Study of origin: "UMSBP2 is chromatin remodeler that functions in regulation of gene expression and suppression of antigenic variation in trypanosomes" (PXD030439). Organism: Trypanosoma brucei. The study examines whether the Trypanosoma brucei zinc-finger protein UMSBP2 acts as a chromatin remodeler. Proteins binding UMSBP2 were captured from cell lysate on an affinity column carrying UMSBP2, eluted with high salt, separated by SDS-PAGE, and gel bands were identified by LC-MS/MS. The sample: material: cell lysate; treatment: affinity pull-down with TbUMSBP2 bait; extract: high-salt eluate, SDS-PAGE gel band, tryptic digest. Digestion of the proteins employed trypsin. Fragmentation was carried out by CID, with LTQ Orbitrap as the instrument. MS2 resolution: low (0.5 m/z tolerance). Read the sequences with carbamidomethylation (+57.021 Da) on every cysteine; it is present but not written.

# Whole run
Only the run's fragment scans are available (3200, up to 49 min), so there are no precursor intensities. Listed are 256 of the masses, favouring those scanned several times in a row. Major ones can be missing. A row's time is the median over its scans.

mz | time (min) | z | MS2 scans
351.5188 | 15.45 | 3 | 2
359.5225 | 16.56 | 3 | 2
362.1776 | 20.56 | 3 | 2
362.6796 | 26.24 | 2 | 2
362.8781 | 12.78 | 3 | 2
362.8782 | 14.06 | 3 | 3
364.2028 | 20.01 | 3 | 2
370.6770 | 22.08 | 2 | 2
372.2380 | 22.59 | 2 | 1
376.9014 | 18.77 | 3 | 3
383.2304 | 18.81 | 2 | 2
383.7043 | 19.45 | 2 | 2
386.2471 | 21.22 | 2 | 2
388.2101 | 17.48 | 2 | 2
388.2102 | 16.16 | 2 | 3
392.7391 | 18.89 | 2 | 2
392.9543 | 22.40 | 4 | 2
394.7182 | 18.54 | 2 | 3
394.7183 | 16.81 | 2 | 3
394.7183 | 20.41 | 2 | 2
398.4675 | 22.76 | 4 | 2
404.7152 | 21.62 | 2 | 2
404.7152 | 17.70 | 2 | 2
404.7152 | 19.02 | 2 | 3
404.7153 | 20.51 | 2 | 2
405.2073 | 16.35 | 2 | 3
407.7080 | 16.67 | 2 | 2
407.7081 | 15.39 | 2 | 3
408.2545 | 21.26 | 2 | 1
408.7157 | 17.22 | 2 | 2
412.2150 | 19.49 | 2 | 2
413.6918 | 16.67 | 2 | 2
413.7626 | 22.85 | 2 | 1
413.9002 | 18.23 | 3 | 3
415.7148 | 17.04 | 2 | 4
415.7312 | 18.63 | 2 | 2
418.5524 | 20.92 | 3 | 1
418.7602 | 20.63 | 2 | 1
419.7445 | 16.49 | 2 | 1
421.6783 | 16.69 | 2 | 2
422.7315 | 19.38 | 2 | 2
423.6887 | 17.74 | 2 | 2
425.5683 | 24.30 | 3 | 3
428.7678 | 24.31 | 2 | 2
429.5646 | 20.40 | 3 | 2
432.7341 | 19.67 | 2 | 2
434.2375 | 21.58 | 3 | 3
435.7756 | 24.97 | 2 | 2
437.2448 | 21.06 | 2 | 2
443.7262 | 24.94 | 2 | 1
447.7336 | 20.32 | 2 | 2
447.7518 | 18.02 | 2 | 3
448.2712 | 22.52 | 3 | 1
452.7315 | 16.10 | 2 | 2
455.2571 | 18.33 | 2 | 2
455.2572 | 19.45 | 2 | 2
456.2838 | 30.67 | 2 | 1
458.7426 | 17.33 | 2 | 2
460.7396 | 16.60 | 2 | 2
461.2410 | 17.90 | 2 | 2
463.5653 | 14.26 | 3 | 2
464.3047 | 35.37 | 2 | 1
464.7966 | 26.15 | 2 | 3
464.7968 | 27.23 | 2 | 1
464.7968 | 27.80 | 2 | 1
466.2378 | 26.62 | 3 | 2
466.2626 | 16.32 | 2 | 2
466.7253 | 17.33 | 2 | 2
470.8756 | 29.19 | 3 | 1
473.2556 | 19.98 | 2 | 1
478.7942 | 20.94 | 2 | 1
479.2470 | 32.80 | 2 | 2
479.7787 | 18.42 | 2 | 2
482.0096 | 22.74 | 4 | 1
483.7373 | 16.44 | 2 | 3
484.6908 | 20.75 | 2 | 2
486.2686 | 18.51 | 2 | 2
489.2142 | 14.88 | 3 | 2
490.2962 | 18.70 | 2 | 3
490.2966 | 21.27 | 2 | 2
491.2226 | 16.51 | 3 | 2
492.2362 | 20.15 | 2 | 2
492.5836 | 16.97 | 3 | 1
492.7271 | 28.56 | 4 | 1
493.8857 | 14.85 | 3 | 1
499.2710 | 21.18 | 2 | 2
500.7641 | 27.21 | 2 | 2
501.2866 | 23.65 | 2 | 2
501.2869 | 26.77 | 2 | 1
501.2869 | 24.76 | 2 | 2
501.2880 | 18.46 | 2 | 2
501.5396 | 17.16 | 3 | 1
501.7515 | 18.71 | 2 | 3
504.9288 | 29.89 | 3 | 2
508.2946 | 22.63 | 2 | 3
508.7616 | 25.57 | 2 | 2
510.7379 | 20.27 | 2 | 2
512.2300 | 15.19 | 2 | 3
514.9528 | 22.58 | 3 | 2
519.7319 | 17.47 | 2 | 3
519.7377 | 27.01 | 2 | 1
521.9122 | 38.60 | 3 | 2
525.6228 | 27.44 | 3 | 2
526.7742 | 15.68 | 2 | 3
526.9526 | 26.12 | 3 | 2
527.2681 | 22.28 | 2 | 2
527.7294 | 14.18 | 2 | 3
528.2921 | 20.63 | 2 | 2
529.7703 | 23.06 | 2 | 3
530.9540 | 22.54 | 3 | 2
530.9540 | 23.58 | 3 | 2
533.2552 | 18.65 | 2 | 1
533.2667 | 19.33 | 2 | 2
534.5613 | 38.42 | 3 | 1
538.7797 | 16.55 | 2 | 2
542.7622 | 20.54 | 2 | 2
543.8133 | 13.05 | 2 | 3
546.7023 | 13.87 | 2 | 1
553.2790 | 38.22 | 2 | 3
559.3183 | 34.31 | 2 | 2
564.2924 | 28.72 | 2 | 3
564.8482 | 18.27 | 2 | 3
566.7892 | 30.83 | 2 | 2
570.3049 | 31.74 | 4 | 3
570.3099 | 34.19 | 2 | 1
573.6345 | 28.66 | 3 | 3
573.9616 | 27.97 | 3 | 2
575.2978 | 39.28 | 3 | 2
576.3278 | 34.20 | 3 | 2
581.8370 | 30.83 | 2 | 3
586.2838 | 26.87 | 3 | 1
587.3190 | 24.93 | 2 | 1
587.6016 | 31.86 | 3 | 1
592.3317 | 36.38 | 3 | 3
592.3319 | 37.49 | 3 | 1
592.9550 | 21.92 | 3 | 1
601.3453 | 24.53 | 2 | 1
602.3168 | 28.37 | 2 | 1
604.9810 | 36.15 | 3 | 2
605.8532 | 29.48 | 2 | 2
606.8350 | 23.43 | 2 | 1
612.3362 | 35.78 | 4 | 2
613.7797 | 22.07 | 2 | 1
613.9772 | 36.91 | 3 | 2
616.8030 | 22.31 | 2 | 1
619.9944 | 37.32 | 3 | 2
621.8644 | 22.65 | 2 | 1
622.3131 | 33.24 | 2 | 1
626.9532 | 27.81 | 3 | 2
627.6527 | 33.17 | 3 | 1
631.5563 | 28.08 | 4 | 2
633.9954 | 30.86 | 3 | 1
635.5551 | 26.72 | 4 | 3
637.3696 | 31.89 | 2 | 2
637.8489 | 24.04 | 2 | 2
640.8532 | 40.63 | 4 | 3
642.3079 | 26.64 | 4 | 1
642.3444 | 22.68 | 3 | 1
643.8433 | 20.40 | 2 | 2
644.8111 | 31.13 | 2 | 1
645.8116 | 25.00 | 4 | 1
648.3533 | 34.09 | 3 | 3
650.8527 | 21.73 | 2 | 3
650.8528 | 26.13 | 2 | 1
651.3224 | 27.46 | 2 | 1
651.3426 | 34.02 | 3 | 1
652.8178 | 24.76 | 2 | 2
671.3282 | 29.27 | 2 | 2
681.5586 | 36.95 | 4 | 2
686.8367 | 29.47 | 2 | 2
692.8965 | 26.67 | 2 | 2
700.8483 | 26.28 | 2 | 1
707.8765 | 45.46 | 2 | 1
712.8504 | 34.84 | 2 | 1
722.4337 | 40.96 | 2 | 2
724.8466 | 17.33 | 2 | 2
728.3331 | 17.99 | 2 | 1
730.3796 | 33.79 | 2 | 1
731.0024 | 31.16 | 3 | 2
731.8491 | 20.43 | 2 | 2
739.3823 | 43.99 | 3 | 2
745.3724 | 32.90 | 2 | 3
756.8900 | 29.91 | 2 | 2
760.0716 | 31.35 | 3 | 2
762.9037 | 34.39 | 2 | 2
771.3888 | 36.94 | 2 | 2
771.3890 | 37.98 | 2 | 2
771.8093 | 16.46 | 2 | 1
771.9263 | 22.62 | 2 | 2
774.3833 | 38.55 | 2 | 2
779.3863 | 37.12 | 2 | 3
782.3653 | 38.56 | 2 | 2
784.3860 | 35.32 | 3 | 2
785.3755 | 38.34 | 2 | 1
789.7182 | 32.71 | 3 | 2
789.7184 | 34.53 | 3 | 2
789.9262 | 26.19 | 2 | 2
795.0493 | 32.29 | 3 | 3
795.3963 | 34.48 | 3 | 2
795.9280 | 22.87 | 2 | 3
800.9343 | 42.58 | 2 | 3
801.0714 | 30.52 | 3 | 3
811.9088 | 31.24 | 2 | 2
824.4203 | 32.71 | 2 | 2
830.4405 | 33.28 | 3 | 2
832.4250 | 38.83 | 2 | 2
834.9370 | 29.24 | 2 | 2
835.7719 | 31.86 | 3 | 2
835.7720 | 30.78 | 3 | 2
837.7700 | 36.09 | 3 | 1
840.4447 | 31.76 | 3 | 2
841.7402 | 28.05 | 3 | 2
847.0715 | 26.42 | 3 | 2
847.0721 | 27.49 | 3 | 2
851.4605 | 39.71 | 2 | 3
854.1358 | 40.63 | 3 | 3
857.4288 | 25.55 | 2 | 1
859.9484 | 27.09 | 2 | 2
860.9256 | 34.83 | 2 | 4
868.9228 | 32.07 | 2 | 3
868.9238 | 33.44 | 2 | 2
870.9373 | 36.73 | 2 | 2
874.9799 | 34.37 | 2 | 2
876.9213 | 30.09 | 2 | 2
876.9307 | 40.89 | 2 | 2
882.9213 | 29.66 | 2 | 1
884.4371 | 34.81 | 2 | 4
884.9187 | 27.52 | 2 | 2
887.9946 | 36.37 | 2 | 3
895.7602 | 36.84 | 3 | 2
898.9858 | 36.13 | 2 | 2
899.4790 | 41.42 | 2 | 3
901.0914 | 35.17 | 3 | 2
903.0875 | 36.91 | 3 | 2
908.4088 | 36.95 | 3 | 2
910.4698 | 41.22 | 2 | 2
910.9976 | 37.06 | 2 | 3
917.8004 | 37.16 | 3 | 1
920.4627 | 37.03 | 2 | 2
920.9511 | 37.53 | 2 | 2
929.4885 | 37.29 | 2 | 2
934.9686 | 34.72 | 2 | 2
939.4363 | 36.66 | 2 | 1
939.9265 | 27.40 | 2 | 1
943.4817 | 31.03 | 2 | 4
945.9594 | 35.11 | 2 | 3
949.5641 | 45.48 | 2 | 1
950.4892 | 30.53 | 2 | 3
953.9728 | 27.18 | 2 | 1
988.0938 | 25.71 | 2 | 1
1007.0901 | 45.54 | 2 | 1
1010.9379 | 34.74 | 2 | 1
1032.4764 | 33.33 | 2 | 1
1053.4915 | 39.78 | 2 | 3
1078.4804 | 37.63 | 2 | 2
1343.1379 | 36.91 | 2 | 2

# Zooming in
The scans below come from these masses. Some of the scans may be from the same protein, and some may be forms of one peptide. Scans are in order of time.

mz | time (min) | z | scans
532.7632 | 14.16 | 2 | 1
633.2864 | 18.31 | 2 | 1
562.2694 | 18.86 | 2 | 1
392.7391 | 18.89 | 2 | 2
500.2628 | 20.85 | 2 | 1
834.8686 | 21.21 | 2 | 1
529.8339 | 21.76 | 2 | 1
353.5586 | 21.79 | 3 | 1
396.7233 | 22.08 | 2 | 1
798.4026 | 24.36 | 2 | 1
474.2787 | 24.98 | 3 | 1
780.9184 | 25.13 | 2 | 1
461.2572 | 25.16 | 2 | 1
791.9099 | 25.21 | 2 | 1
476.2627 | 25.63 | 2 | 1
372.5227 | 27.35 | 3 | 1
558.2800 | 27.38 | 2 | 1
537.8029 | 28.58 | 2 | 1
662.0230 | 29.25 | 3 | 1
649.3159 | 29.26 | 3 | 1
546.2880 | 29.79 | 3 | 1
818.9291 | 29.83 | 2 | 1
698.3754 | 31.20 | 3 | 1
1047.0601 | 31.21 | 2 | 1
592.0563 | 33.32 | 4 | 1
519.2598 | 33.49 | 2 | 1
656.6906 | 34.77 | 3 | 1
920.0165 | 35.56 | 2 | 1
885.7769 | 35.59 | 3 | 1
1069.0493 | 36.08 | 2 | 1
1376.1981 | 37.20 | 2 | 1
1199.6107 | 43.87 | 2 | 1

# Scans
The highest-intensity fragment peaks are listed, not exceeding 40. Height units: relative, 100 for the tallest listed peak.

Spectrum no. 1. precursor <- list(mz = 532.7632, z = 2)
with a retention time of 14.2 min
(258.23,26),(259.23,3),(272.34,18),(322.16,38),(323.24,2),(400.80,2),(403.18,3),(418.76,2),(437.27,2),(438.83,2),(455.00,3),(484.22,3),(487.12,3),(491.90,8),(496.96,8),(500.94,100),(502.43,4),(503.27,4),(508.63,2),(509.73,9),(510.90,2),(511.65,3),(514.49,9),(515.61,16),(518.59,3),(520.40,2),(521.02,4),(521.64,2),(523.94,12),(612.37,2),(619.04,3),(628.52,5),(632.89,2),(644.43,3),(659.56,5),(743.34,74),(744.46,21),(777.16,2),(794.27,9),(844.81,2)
Proposed sequence: RQTLEDM[+15.9949]R [80%] / something else [20%]
Fragment annotation: 743.34 = b6, 322.16 = y2, 744.46 = b6 isotope, 523.94 = precursor-H2O^2+, 628.52 = b5, 437.27 = y3

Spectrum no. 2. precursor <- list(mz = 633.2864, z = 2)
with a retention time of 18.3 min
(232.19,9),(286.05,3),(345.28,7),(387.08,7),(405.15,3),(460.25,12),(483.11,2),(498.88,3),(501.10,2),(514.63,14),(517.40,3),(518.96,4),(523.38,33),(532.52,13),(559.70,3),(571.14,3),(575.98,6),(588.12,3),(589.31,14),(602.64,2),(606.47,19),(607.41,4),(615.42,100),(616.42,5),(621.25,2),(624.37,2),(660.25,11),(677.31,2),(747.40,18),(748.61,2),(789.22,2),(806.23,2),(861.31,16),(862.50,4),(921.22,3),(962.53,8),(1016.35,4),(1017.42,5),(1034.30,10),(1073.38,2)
Proposed sequence: DSTTNSAEDLGR [99%]
Fragment annotation: 523.38 = y10-H2O^2+, 606.47 = b6, 747.40 = y7, 861.31 = y8, 589.31 = y5, 532.52 = y10^2+, 460.25 = y4, 660.25 = y6 or b7-NH3, 1034.30 = b10, 232.19 = y2, 962.53 = y9, 345.28 = y3, 387.08 = b4-H2O, 575.98 = y11^2+, 1017.42 = b10-NH3, 862.50 = y8 isotope, 1016.35 = b10-H2O, 607.41 = b6 isotope, 921.22 = b9, 286.05 = b3-H2O, 405.15 = b4, 588.12 = b6-H2O, 806.23 = b8, 789.22 = b8-NH3, 1073.38 = b11-H2O, 677.31 = b7, 501.10 = b5-H2O

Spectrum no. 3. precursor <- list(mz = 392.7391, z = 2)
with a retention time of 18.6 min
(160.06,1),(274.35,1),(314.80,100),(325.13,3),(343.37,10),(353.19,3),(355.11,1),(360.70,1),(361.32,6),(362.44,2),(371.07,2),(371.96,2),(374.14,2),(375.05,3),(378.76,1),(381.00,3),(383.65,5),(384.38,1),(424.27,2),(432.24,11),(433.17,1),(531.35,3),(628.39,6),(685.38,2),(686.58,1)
Proposed sequence: VGPVASVR [99%]
Fragment annotation: 314.80 = y6^2+, 432.24 = y4, 343.37 = y7^2+, 361.32 = y3, 628.39 = y6, 383.65 = precursor-H2O^2+, 531.35 = y5, 353.19 = b4, 685.38 = y7, 424.27 = b5, 362.44 = y3 isotope, 686.58 = y7 isotope, 433.17 = y4 isotope

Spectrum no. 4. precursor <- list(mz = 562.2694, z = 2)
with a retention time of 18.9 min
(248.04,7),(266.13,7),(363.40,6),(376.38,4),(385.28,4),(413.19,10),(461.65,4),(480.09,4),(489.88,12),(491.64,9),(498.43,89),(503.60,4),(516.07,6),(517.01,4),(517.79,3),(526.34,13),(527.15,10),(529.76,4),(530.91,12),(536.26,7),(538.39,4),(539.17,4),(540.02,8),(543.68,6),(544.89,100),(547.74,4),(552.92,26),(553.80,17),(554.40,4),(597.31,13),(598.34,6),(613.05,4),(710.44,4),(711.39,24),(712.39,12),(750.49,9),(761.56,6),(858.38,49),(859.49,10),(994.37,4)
Proposed sequence: GAHFNAYTSR [99%]
Fragment annotation: 498.43 = y8^2+, 858.38 = y7, 711.39 = y6, 526.34 = y4, 597.31 = y5, 712.39 = y6 isotope, 413.19 = b4, 859.49 = y7 isotope, 248.04 = b3-H2O, 266.13 = b3, 598.34 = b6, 385.28 = a4

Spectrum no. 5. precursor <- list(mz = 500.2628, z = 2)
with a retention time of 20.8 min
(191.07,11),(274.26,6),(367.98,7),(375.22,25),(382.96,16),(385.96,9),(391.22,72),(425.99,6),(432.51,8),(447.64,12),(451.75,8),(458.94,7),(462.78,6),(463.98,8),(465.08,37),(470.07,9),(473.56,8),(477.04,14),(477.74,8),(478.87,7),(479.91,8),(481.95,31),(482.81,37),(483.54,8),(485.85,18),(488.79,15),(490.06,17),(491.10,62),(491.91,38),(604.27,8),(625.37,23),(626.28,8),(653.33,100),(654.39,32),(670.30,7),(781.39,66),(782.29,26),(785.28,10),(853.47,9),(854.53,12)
Proposed sequence: AFKYDVEK [99%]
Fragment annotation: 653.33 = y5, 391.22 = y6^2+, 781.39 = y6, 491.10 = precursor-H2O^2+, 465.08 = y7^2+, 654.39 = y5 isotope, 782.29 = y6 isotope, 375.22 = y3, 625.37 = b5, 191.07 = a2, 853.47 = b7, 626.28 = b5 isotope

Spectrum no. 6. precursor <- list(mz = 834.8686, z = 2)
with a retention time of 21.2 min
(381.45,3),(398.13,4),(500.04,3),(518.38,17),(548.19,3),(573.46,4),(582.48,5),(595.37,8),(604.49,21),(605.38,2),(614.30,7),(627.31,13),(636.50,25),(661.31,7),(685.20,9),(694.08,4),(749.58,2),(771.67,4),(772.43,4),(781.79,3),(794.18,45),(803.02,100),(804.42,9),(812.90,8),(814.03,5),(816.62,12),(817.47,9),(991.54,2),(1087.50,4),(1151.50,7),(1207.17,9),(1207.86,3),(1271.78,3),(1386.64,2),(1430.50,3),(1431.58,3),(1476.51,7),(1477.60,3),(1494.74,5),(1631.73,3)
Proposed sequence: none found

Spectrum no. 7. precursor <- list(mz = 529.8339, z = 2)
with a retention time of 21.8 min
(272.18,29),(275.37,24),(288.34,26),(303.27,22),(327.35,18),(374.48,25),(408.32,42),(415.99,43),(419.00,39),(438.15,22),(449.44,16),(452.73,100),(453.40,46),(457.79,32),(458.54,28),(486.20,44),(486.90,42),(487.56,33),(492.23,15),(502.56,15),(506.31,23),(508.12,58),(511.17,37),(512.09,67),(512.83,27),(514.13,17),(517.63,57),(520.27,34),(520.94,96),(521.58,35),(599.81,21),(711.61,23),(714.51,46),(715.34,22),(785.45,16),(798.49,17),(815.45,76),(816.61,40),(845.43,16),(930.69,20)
Proposed sequence: SGVTNIIVKK [99%]
Fragment annotation: 520.94 = precursor-H2O^2+, 815.45 = y7, 714.51 = y6, 408.32 = y7^2+, 816.61 = y7 isotope, 487.56 = y4, 457.79 = y8^2+, 374.48 = y3, 275.37 = y2, 715.34 = y6 isotope, 327.35 = b4-H2O, 798.49 = y7-NH3

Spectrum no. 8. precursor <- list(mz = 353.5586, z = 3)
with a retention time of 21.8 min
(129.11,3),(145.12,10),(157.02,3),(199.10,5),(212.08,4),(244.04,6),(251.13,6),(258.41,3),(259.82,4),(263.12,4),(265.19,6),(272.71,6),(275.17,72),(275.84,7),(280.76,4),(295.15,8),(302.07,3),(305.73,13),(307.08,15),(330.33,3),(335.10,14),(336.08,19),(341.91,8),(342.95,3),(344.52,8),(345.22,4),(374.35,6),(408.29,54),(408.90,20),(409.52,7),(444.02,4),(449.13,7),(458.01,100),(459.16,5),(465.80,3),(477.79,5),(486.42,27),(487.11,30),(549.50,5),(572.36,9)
Same neutral mass as scan 7, at another charge and at about the same time. The peaks in common include scan 7's y2, y3, y7^2+ and y8^2+.
Proposed sequence: SGVTNIIVKK [99%]
Fragment annotation: 458.01 = y8^2+, 275.17 = y2, 408.29 = y7^2+, 486.42 = y9^2+, 305.73 = y8^3+, 145.12 = b2, 572.36 = b6, 244.04 = b3, 374.35 = y3, 345.22 = b4

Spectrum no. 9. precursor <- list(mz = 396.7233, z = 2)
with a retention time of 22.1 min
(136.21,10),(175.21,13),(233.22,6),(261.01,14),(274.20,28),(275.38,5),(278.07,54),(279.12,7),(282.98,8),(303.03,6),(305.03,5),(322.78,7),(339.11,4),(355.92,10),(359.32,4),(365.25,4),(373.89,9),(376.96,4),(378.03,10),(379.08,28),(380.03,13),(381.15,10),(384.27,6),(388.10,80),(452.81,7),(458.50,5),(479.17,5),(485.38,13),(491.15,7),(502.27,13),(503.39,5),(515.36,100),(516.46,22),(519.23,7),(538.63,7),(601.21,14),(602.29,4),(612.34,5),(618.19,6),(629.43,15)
Proposed sequence: YNGALVR [99%]
Fragment annotation: 515.36 = y5, 388.10 = precursor-H2O^2+, 278.07 = b2, 274.20 = y2, 516.46 = y5 isotope, 629.43 = y6, 261.01 = b2-NH3, 175.21 = y1, 502.27 = b5-NH3, 519.23 = b5, 612.34 = y6-NH3, 503.39 = b5-NH3 isotope

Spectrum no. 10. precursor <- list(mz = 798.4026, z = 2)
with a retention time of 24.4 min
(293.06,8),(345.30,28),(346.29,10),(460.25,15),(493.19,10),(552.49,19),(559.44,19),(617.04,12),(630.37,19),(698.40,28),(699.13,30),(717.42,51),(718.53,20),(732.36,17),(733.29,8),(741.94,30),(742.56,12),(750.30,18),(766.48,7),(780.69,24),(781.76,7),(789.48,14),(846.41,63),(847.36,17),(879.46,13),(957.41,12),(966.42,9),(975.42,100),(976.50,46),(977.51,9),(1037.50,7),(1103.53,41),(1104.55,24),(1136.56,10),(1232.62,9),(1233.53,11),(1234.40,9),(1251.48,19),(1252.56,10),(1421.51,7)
Proposed sequence: ISYEKEESAVDAVR [99%]
Fragment annotation: 975.42 = y9, 846.41 = y8, 717.42 = y7, 976.50 = y9 isotope, 1103.53 = y10, 741.94 = y13^2+, 698.40 = y12^2+, 345.30 = y3, 1104.55 = y10 isotope, 718.53 = y7 isotope, 552.49 = y10^2+, 1251.48 = b11, 559.44 = y5, 630.37 = y6, 750.30 = b6, 732.36 = b6-H2O, 847.36 = y8 isotope, 460.25 = y4, 789.48 = precursor-H2O^2+, 879.46 = b7, 957.41 = y9-H2O, 617.04 = y11^2+, 1233.53 = b11-H2O, 1252.56 = b11 isotope, 493.19 = b4, 1136.56 = b10, 966.42 = b8, 1232.62 = y11, 1234.40 = b11-H2O isotope, 1037.50 = b9, 1421.51 = b13

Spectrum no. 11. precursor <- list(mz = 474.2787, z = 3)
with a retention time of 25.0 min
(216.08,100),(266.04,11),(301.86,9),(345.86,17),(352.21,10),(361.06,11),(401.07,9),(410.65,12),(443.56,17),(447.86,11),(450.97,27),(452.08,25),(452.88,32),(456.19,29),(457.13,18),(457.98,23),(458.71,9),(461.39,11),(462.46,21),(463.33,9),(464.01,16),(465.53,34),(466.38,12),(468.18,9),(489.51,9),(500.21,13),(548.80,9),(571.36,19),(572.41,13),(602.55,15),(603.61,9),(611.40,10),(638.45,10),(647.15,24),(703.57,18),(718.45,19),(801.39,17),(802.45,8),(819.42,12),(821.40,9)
Proposed sequence: AGAKGDAFTLITKK [99%]
Fragment annotation: 647.15 = y12^2+, 457.98 = b10-H2O^2+, 718.45 = b8, 571.36 = b7, 703.57 = y6, 602.55 = y5, 819.42 = b9, 461.39 = y8^2+, 611.40 = y11^2+, 489.51 = y4

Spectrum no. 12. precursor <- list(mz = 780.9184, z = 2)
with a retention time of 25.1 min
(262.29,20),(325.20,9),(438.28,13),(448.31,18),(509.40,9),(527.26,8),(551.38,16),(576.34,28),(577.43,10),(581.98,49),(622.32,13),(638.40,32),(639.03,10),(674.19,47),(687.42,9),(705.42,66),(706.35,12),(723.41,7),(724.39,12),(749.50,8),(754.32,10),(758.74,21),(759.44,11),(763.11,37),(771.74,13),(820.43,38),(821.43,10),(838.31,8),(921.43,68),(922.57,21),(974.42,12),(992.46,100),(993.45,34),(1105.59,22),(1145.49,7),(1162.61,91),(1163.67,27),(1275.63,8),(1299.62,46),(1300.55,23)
Proposed sequence: LTAIGLATDEKGESR [99%]
Fragment annotation: 992.46 = y9, 1162.61 = y11, 921.43 = y8, 705.42 = y6, 581.98 = y11^2+, 674.19 = y13^2+, 1299.62 = b13, 820.43 = y7, 993.45 = y9 isotope, 638.40 = y12^2+, 576.34 = y5, 1163.67 = y11 isotope, 1300.55 = b13 isotope, 1105.59 = y10, 922.57 = y8 isotope, 262.29 = y2, 448.31 = y4, 551.38 = b6-H2O, 438.28 = b5-H2O, 771.74 = precursor-H2O^2+, 724.39 = y14^2+, 706.35 = y6 isotope, 974.42 = y9-H2O, 821.43 = y7 isotope, 577.43 = y5 isotope, 687.42 = y6-H2O, 1275.63 = y12, 838.31 = b9-H2O, 1145.49 = y11-NH3, 723.41 = b8-H2O

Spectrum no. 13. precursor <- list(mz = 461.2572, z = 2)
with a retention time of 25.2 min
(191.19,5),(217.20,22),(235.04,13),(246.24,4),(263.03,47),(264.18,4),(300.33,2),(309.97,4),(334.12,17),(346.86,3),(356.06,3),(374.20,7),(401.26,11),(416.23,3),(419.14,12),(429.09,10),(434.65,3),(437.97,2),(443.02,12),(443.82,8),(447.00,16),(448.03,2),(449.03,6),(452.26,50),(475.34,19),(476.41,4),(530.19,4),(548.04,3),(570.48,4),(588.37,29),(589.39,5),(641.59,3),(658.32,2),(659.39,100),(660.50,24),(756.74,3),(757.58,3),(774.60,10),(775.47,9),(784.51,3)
Proposed sequence: FDALTQVK [99%]
Fragment annotation: 659.39 = y6, 452.26 = precursor-H2O^2+, 263.03 = b2, 588.37 = y5, 660.50 = y6 isotope, 475.34 = y4, 334.12 = b3, 447.00 = b4, 235.04 = a2, 419.14 = a4, 429.09 = b4-H2O, 774.60 = y7, 374.20 = y3, 589.39 = y5 isotope, 246.24 = y2, 476.41 = y4 isotope, 570.48 = y5-H2O, 530.19 = b5-H2O, 658.32 = b6-H2O, 448.03 = b4 isotope

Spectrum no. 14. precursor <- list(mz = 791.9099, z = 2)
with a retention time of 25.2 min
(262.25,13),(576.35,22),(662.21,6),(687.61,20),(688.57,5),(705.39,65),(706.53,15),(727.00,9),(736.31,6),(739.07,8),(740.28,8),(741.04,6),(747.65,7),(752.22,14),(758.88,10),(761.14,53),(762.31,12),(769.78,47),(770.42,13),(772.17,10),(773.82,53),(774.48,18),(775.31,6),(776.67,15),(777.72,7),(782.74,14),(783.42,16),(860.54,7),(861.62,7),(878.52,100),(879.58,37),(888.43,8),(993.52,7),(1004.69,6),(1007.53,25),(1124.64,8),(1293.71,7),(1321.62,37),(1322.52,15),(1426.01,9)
Proposed sequence: unidentified

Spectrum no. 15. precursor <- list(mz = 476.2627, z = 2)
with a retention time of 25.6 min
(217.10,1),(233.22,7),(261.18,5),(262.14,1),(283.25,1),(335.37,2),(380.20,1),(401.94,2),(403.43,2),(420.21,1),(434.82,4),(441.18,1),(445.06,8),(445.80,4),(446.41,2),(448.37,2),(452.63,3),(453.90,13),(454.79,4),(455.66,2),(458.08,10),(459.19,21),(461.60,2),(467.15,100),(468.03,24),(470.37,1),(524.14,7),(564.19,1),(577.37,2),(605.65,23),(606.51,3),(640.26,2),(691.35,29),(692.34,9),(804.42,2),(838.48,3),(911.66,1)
Proposed sequence: LFNELSTK [85%] / something else [15%]
Fragment annotation: 467.15 = precursor-H2O^2+, 691.35 = y6, 692.34 = y6 isotope, 233.22 = a2, 261.18 = b2, 838.48 = y7, 577.37 = y5, 448.37 = y4

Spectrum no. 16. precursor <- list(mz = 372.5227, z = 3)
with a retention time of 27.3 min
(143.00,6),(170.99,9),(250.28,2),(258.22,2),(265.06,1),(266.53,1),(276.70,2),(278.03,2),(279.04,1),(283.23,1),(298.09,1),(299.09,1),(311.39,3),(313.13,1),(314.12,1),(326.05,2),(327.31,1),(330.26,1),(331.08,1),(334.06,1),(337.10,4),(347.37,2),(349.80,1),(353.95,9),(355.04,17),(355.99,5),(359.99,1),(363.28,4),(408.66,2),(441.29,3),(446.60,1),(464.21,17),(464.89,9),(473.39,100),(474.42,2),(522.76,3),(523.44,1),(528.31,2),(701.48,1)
Proposed sequence: AVEDLFEHR [99%]
Fragment annotation: 473.39 = y7^2+, 464.21 = y7-H2O^2+, 170.99 = b2, 143.00 = a2, 522.76 = y8^2+, 441.29 = y3, 408.66 = y6^2+

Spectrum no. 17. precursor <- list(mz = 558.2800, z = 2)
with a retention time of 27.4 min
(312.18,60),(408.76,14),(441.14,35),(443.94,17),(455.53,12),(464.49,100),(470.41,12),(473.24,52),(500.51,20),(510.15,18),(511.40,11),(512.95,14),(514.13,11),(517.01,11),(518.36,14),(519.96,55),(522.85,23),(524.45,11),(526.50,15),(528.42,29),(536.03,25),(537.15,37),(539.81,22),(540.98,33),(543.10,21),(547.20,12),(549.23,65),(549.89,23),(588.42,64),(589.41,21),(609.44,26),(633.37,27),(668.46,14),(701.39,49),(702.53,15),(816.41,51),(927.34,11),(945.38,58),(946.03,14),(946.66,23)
Same neutral mass as scan 16, in a different charge state and at about the same time. Shared peaks include scan 16's y3, y6^2+, y7^2+ and y8^2+.
Proposed sequence: AVEDLFEHR [99%]
Fragment annotation: 549.23 = precursor-H2O^2+, 588.42 = y4, 312.18 = y2, 945.38 = y7, 473.24 = y7^2+, 816.41 = y6, 701.39 = y5, 441.14 = y3, 528.42 = b5, 522.85 = y8^2+, 589.41 = y4 isotope, 510.15 = b5-H2O, 702.53 = y5 isotope, 408.76 = y6^2+, 927.34 = y7-H2O

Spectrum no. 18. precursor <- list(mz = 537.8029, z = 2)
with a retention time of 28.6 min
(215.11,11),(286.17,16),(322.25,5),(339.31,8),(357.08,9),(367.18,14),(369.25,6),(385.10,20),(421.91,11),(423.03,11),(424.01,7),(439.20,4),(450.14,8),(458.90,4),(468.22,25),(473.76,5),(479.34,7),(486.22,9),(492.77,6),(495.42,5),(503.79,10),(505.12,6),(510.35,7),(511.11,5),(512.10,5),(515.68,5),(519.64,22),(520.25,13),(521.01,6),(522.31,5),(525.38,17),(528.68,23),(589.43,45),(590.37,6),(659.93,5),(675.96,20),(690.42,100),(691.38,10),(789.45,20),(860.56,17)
Proposed sequence: VDAVTPAVFR [99%]
Fragment annotation: 690.42 = y6, 589.43 = y5, 468.22 = b5-H2O, 528.68 = precursor-H2O^2+, 385.10 = b4, 789.45 = y7, 860.56 = y8, 286.17 = b3, 367.18 = b4-H2O, 421.91 = y8-H2O^2+, 215.11 = b2, 691.38 = y6 isotope, 486.22 = b5, 590.37 = y5 isotope, 322.25 = y2

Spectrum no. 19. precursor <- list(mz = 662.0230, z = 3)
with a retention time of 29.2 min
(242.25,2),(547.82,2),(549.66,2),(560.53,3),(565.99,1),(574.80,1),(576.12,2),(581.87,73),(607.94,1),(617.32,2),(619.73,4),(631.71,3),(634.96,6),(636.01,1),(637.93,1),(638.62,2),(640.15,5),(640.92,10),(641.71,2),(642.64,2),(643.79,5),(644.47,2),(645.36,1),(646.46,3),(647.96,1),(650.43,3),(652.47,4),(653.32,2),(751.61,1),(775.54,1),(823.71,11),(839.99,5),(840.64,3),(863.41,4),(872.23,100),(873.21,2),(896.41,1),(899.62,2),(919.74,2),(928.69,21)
Proposed sequence: KLPPTVDTYALKEM[+15.9949]FSK [90%]
Fragment annotation: 872.23 = y15^2+, 581.87 = y15^3+, 928.69 = y16^2+, 823.71 = y14^2+

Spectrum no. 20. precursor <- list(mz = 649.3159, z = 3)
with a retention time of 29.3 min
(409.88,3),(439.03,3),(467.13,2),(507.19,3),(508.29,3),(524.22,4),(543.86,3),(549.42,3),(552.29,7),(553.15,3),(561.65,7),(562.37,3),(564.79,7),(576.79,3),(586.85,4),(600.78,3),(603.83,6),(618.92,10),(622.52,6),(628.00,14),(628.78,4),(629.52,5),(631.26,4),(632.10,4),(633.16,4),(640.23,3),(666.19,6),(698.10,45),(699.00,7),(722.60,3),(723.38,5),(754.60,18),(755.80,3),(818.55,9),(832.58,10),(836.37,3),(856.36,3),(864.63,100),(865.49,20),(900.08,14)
Proposed sequence: unassigned

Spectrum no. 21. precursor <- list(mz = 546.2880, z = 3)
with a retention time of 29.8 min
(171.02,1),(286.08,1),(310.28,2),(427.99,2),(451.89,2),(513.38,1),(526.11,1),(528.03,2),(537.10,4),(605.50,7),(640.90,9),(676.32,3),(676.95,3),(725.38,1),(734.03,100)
Proposed sequence: AVDAALLEEAKSEYK [99%]
Fragment annotation: 734.03 = y13^2+, 640.90 = y11^2+, 605.50 = y10^2+, 676.32 = y12^2+, 171.02 = b2, 286.08 = b3

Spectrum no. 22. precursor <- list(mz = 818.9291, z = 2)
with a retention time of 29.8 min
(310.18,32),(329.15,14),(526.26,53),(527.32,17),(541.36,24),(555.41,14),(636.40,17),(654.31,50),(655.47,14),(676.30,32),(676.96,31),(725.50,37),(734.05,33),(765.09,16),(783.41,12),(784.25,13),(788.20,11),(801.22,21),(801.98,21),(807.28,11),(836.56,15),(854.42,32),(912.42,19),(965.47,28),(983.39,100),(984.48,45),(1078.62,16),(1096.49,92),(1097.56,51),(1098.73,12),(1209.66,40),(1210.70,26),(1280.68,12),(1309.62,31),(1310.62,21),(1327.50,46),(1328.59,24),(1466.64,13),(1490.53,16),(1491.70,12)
Proposed sequence: AVDAALLEEAKSEYK [99%]
Fragment annotation: 983.39 = y8, 1096.49 = y9, 526.26 = y4, 1097.56 = y9 isotope, 654.31 = y5 or b7, 1327.50 = b13, 984.48 = y8 isotope, 1209.66 = y10, 725.50 = y6, 734.05 = y13^2+, 310.18 = y2, 676.30 = y12^2+, 854.42 = y7, 1309.62 = b13-H2O, 965.47 = b10-H2O or y8-H2O, 1210.70 = y10 isotope, 1328.59 = b13 isotope, 541.36 = b6, 912.42 = b9, 636.40 = b7-H2O or y5-H2O, 527.32 = y4 isotope, 329.15 = a4, 1466.64 = y13, 783.41 = b8, 1280.68 = y11

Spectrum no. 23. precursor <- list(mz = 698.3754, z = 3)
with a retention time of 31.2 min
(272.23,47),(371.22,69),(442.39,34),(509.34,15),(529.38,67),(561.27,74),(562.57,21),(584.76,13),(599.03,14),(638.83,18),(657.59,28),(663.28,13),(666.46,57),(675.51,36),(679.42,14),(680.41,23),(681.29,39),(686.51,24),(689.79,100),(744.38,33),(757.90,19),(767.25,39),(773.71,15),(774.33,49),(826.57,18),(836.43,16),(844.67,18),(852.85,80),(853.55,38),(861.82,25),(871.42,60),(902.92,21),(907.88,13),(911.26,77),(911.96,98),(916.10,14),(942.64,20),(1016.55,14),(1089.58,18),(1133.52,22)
Proposed sequence: YVQAVQPTVSYIGSASAVPR [90%]
Fragment annotation: 911.96 = b18^2+, 561.27 = b5, 371.22 = y3, 529.38 = y5, 666.46 = b12-H2O^2+, 272.23 = y2, 767.25 = y15^2+, 675.51 = b12^2+, 442.39 = y4, 744.38 = y8, 861.82 = b17^2+, 1089.58 = y11-H2O, 826.57 = b16^2+, 916.10 = y18^2+

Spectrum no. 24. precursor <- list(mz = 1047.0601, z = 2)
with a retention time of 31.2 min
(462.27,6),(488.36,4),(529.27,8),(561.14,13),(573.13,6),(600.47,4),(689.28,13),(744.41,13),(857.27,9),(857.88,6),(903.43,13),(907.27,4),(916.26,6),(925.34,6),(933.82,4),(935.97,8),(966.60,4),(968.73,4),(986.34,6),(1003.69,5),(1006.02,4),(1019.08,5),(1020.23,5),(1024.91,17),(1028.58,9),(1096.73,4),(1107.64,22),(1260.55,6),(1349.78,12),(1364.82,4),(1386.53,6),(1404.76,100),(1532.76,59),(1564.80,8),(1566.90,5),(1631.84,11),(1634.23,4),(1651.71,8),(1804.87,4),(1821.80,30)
Same neutral mass as scan 23, at another charge and at about the same time. Shared peaks include scan 23's b5, y5, y8 and y18^2+.
Proposed sequence: YVQAVQPTVSYIGSASAVPR [99%]
Fragment annotation: 1404.76 = y14, 1532.76 = y15, 1821.80 = b18, 1107.64 = y11, 689.28 = b6, 744.41 = y8, 561.14 = b5, 1349.78 = b12, 1631.84 = y16, 857.27 = y9, 529.27 = y5, 1651.71 = b16, 1564.80 = b15, 462.27 = b4, 986.34 = b9, 1386.53 = y14-H2O, 916.26 = y18^2+, 1003.69 = y10-NH3, 600.47 = y6, 1804.87 = b18-NH3, 968.73 = b9-H2O

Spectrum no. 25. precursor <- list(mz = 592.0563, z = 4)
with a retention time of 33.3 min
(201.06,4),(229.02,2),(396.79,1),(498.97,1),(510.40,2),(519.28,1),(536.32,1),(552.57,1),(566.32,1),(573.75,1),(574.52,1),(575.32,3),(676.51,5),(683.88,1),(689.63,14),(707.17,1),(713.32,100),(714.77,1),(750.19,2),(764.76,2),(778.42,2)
Proposed sequence: DLAGRPTVGFGYVAYATHEAAAK [90%]
Fragment annotation: 713.32 = y21^3+, 689.63 = y20^3+, 676.51 = y13^2+, 229.02 = b2

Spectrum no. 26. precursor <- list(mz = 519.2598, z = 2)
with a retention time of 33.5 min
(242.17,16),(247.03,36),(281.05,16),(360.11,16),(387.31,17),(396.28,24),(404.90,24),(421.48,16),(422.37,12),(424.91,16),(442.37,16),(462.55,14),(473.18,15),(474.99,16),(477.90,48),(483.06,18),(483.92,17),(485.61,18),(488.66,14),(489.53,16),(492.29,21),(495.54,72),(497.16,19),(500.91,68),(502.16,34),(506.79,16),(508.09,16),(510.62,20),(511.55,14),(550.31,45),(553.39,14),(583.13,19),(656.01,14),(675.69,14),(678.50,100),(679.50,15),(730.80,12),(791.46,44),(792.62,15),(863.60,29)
Proposed sequence: DMIQEFVR [99%]
Fragment annotation: 678.50 = y5, 550.31 = y4, 791.46 = y6, 247.03 = b2, 863.60 = b7, 396.28 = y6^2+, 510.62 = precursor-H2O^2+, 421.48 = y3, 360.11 = b3, 792.62 = y6 isotope, 679.50 = y5 isotope

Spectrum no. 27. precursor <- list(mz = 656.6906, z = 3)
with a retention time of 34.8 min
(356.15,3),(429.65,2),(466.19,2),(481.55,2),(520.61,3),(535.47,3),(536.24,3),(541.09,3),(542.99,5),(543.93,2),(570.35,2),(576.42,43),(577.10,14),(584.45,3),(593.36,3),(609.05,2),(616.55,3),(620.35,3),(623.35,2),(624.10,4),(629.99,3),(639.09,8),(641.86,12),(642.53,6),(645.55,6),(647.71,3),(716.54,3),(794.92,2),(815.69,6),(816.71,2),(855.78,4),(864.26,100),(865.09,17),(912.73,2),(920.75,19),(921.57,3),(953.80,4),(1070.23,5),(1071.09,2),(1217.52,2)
Against scan 19, this peptide measures about 16.00 Da lighter. Shifted by that mass, divided by the ion's charge: that scan's y14^2+ to 815.69, y15^2+ to 864.26, y15^3+ to 576.42, y16^2+ to 920.75.
Proposed sequence: KLPPTVDTYALKEMFSK [99%]
Fragment annotation: 864.26 = y15^2+, 576.42 = y15^3+, 920.75 = y16^2+, 815.69 = y14^2+, 716.54 = y12^2+, 623.35 = y5-H2O, 1217.52 = y10

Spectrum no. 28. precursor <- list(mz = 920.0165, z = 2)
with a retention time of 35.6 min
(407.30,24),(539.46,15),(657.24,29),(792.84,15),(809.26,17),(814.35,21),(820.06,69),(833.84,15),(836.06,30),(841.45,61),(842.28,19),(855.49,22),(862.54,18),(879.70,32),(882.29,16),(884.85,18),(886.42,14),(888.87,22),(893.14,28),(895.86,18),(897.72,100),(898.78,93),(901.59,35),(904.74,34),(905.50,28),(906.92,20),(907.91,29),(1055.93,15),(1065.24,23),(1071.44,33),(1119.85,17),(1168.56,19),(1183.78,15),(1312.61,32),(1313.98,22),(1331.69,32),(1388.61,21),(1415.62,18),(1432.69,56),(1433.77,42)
Proposed sequence: LSNLVQLRPFYTPYK [90%]
Fragment annotation: 820.06 = y13^2+, 1432.69 = b12, 1433.77 = b12 isotope, 1071.44 = y8, 1331.69 = b11, 1312.61 = y10, 657.24 = y10^2+ or b11-H2O^2+, 407.30 = y3, 1168.56 = b10, 1415.62 = b12-NH3

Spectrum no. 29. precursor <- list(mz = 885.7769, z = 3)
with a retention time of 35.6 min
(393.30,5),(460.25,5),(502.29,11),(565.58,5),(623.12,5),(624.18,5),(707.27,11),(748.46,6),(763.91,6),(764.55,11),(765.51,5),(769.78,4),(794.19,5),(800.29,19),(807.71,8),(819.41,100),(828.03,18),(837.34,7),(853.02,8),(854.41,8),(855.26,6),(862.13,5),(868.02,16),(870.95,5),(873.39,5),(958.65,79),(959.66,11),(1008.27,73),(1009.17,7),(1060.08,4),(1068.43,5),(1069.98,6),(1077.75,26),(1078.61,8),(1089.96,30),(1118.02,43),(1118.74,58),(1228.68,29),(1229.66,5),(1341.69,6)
Proposed sequence: SLGYGYVNFQNPADAEKALDQAGVK [90%]
Fragment annotation: 819.41 = y23^3+, 958.65 = y18^2+, 1008.27 = y19^2+, 1118.02 = y21^2+, 1089.96 = y20^2+, 1077.75 = b20^2+, 800.29 = y22^3+, 828.03 = y16^2+, 502.29 = y5, 707.27 = y14^2+, 854.41 = b8, 837.34 = b8-NH3, 393.30 = a4, 460.25 = b5-H2O

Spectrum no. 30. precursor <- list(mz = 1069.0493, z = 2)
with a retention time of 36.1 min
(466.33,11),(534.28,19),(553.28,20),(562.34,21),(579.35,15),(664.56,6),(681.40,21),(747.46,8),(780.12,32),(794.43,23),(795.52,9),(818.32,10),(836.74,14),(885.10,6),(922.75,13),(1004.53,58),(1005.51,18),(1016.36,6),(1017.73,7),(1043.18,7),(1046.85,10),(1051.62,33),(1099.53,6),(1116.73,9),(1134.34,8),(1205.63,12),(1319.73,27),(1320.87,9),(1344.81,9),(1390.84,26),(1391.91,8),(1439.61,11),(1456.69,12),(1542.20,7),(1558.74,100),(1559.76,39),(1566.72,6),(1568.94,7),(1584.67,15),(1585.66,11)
Proposed sequence: FFGNLPAANNSPLLQSQYR [99%]
Fragment annotation: 1558.74 = y14, 1004.53 = y8, 1559.76 = y14 isotope, 780.12 = y14^2+, 1319.73 = y11, 1390.84 = y12, 794.43 = y6, 562.34 = b5-NH3, 681.40 = y5, 553.28 = y4, 1005.51 = y8 isotope, 579.35 = b5, 1584.67 = b15, 836.74 = y15^2+, 1205.63 = y10, 1456.69 = b14, 466.33 = y3 or b4, 1439.61 = b14-NH3, 1585.66 = b15 isotope, 818.32 = b8, 1320.87 = y11 isotope, 795.52 = y6 isotope, 1391.91 = y12 isotope, 747.46 = b7, 1566.72 = b15-H2O, 664.56 = y5-NH3

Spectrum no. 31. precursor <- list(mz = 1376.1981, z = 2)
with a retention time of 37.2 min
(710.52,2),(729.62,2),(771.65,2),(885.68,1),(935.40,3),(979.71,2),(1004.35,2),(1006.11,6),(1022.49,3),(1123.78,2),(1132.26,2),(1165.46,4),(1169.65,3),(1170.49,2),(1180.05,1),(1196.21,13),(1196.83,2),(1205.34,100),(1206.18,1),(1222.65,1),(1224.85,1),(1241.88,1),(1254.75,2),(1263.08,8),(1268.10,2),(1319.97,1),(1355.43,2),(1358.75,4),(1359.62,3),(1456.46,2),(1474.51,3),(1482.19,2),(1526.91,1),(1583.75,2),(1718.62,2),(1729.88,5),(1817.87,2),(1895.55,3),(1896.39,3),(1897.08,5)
Proposed sequence: NLDPSVDDEKLKEVFSPFGEVTSAK [90%]
Fragment annotation: 1205.34 = y22^2+, 1196.21 = y22-H2O^2+, 1263.08 = y23^2+, 1006.11 = y18^2+, 1897.08 = b17-NH3, 1729.88 = b15, 1022.49 = y10, 935.40 = y9, 1169.65 = y11, 1170.49 = y11 isotope, 1004.35 = y10-H2O

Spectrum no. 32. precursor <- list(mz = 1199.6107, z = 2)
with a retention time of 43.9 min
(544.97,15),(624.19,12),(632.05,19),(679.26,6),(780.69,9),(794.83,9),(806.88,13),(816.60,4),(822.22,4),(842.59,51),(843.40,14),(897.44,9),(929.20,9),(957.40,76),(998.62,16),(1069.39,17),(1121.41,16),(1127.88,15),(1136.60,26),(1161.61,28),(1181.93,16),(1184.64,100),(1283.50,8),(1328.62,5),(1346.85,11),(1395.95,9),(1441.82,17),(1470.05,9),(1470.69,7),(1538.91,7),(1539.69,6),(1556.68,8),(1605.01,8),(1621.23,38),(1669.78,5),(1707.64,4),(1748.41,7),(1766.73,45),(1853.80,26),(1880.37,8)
Proposed sequence: [+42.0106]-AAFAAASPSIWVGGLDPNLNEQK [99%]
Fragment annotation: 1184.64 = y11, 957.40 = y8, 842.59 = y7, 1766.73 = y16, 1853.80 = y17, 632.05 = b7, 1441.82 = b15, 998.62 = y19^2+, 544.97 = b6, 843.40 = y7 isotope, 929.20 = b10, 1556.68 = b16, 1283.50 = y12, 1538.91 = b16-H2O, 1669.78 = y15, 1328.62 = b14

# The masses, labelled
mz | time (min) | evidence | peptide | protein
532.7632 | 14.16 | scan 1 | RQTLEDM[+15.9949]R (uncertain) | Polyadenylate-binding protein (Q38DU2), if the peptide is right
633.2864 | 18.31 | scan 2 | DSTTNSAEDLGR | Mitochondrial processing peptide beta subunit, putative (Q38F91)
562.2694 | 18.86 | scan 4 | GAHFNAYTSR | Mitochondrial processing peptide beta subunit, putative (Q38F91)
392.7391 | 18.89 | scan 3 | VGPVASVR | Polyadenylate-binding protein (Q38DU2)
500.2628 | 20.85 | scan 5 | AFKYDVEK | Mitochondrial processing peptide beta subunit, putative (Q38F91)
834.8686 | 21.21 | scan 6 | unknown | -
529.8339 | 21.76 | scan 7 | SGVTNIIVKK | Polyadenylate-binding protein (Q38DU2)
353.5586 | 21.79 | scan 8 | SGVTNIIVKK | Polyadenylate-binding protein (Q38DU2)
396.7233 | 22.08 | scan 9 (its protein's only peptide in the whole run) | YNGALVR | Tb04.1D20.250 (rests on one peptide)
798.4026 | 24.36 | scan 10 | ISYEKEESAVDAVR | Polyadenylate-binding protein (Q38DU2)
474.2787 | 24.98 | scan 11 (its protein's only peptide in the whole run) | AGAKGDAFTLITKK | RNA helicase (Q38AU3) (rests on one peptide)
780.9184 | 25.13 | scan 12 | LTAIGLATDEKGESR | Polyadenylate-binding protein (Q38DU2)
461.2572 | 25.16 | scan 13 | FDALTQVK | Mitochondrial processing peptide beta subunit, putative (Q38F91)
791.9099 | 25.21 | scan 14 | unknown | -
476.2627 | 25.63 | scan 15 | LFNELSTK | Mitochondrial processing peptide beta subunit, putative (Q38F91)
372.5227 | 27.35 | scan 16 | AVEDLFEHR | Mitochondrial processing peptide beta subunit, putative (Q38F91)
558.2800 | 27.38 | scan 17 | AVEDLFEHR | Mitochondrial processing peptide beta subunit, putative (Q38F91)
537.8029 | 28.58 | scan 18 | VDAVTPAVFR | Mitochondrial processing peptide beta subunit, putative (Q38F91)
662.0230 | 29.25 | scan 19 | KLPPTVDTYALKEM[+15.9949]FSK | Polyadenylate-binding protein (Q38DU2)
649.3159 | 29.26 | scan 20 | unknown | -
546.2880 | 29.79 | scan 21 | AVDAALLEEAKSEYK | Mitochondrial processing peptide beta subunit, putative (Q38F91)
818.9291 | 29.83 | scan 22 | AVDAALLEEAKSEYK | Mitochondrial processing peptide beta subunit, putative (Q38F91)
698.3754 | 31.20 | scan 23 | YVQAVQPTVSYIGSASAVPR | Mitochondrial processing peptide beta subunit, putative (Q38F91)
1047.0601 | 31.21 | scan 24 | YVQAVQPTVSYIGSASAVPR | Mitochondrial processing peptide beta subunit, putative (Q38F91)
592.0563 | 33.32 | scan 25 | DLAGRPTVGFGYVAYATHEAAAK | Polyadenylate-binding protein (Q38DU2)
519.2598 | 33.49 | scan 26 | DMIQEFVR | Mitochondrial processing peptide beta subunit, putative (Q38F91)
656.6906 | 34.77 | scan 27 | KLPPTVDTYALKEMFSK | Polyadenylate-binding protein (Q38DU2)
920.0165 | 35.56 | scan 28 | LSNLVQLRPFYTPYK | Mitochondrial processing peptide beta subunit, putative (Q38F91)
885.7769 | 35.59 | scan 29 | SLGYGYVNFQNPADAEKALDQAGVK | Polyadenylate-binding protein (Q38DU2)
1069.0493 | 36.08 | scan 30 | FFGNLPAANNSPLLQSQYR | Mitochondrial processing peptide beta subunit, putative (Q38F91)
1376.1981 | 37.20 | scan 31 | NLDPSVDDEKLKEVFSPFGEVTSAK | Polyadenylate-binding protein (Q38DU2)
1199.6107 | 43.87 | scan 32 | [+42.0106]-AAFAAASPSIWVGGLDPNLNEQK | Polyadenylate-binding protein (Q38DU2)

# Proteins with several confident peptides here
- Scans 2, 4, 5, 13, 15, 16, 17, 18, 21, 22, 23, 24, 26, 28 and 30: 12 peptides of Mitochondrial processing peptide beta subunit, putative (Tb09.160.3110, Q38F91). These scans cover residues 93-111, 120-127, 202-209, 237-255, 320-334, 373-395, 403-414, 432-441 and 447-474 of its 477 residues.
- Scans 3, 7, 8, 10, 12, 19, 25, 27, 29, 31 and 32: 9 peptides of Polyadenylate-binding protein (Tb09.211.2150, Q38DU2). These scans cover residues 2-24, 32-39, 49-73, 93-118, 122-136, 141-154, 190-214 and 217-239 of its 555 residues. Scan 1 may belong here too.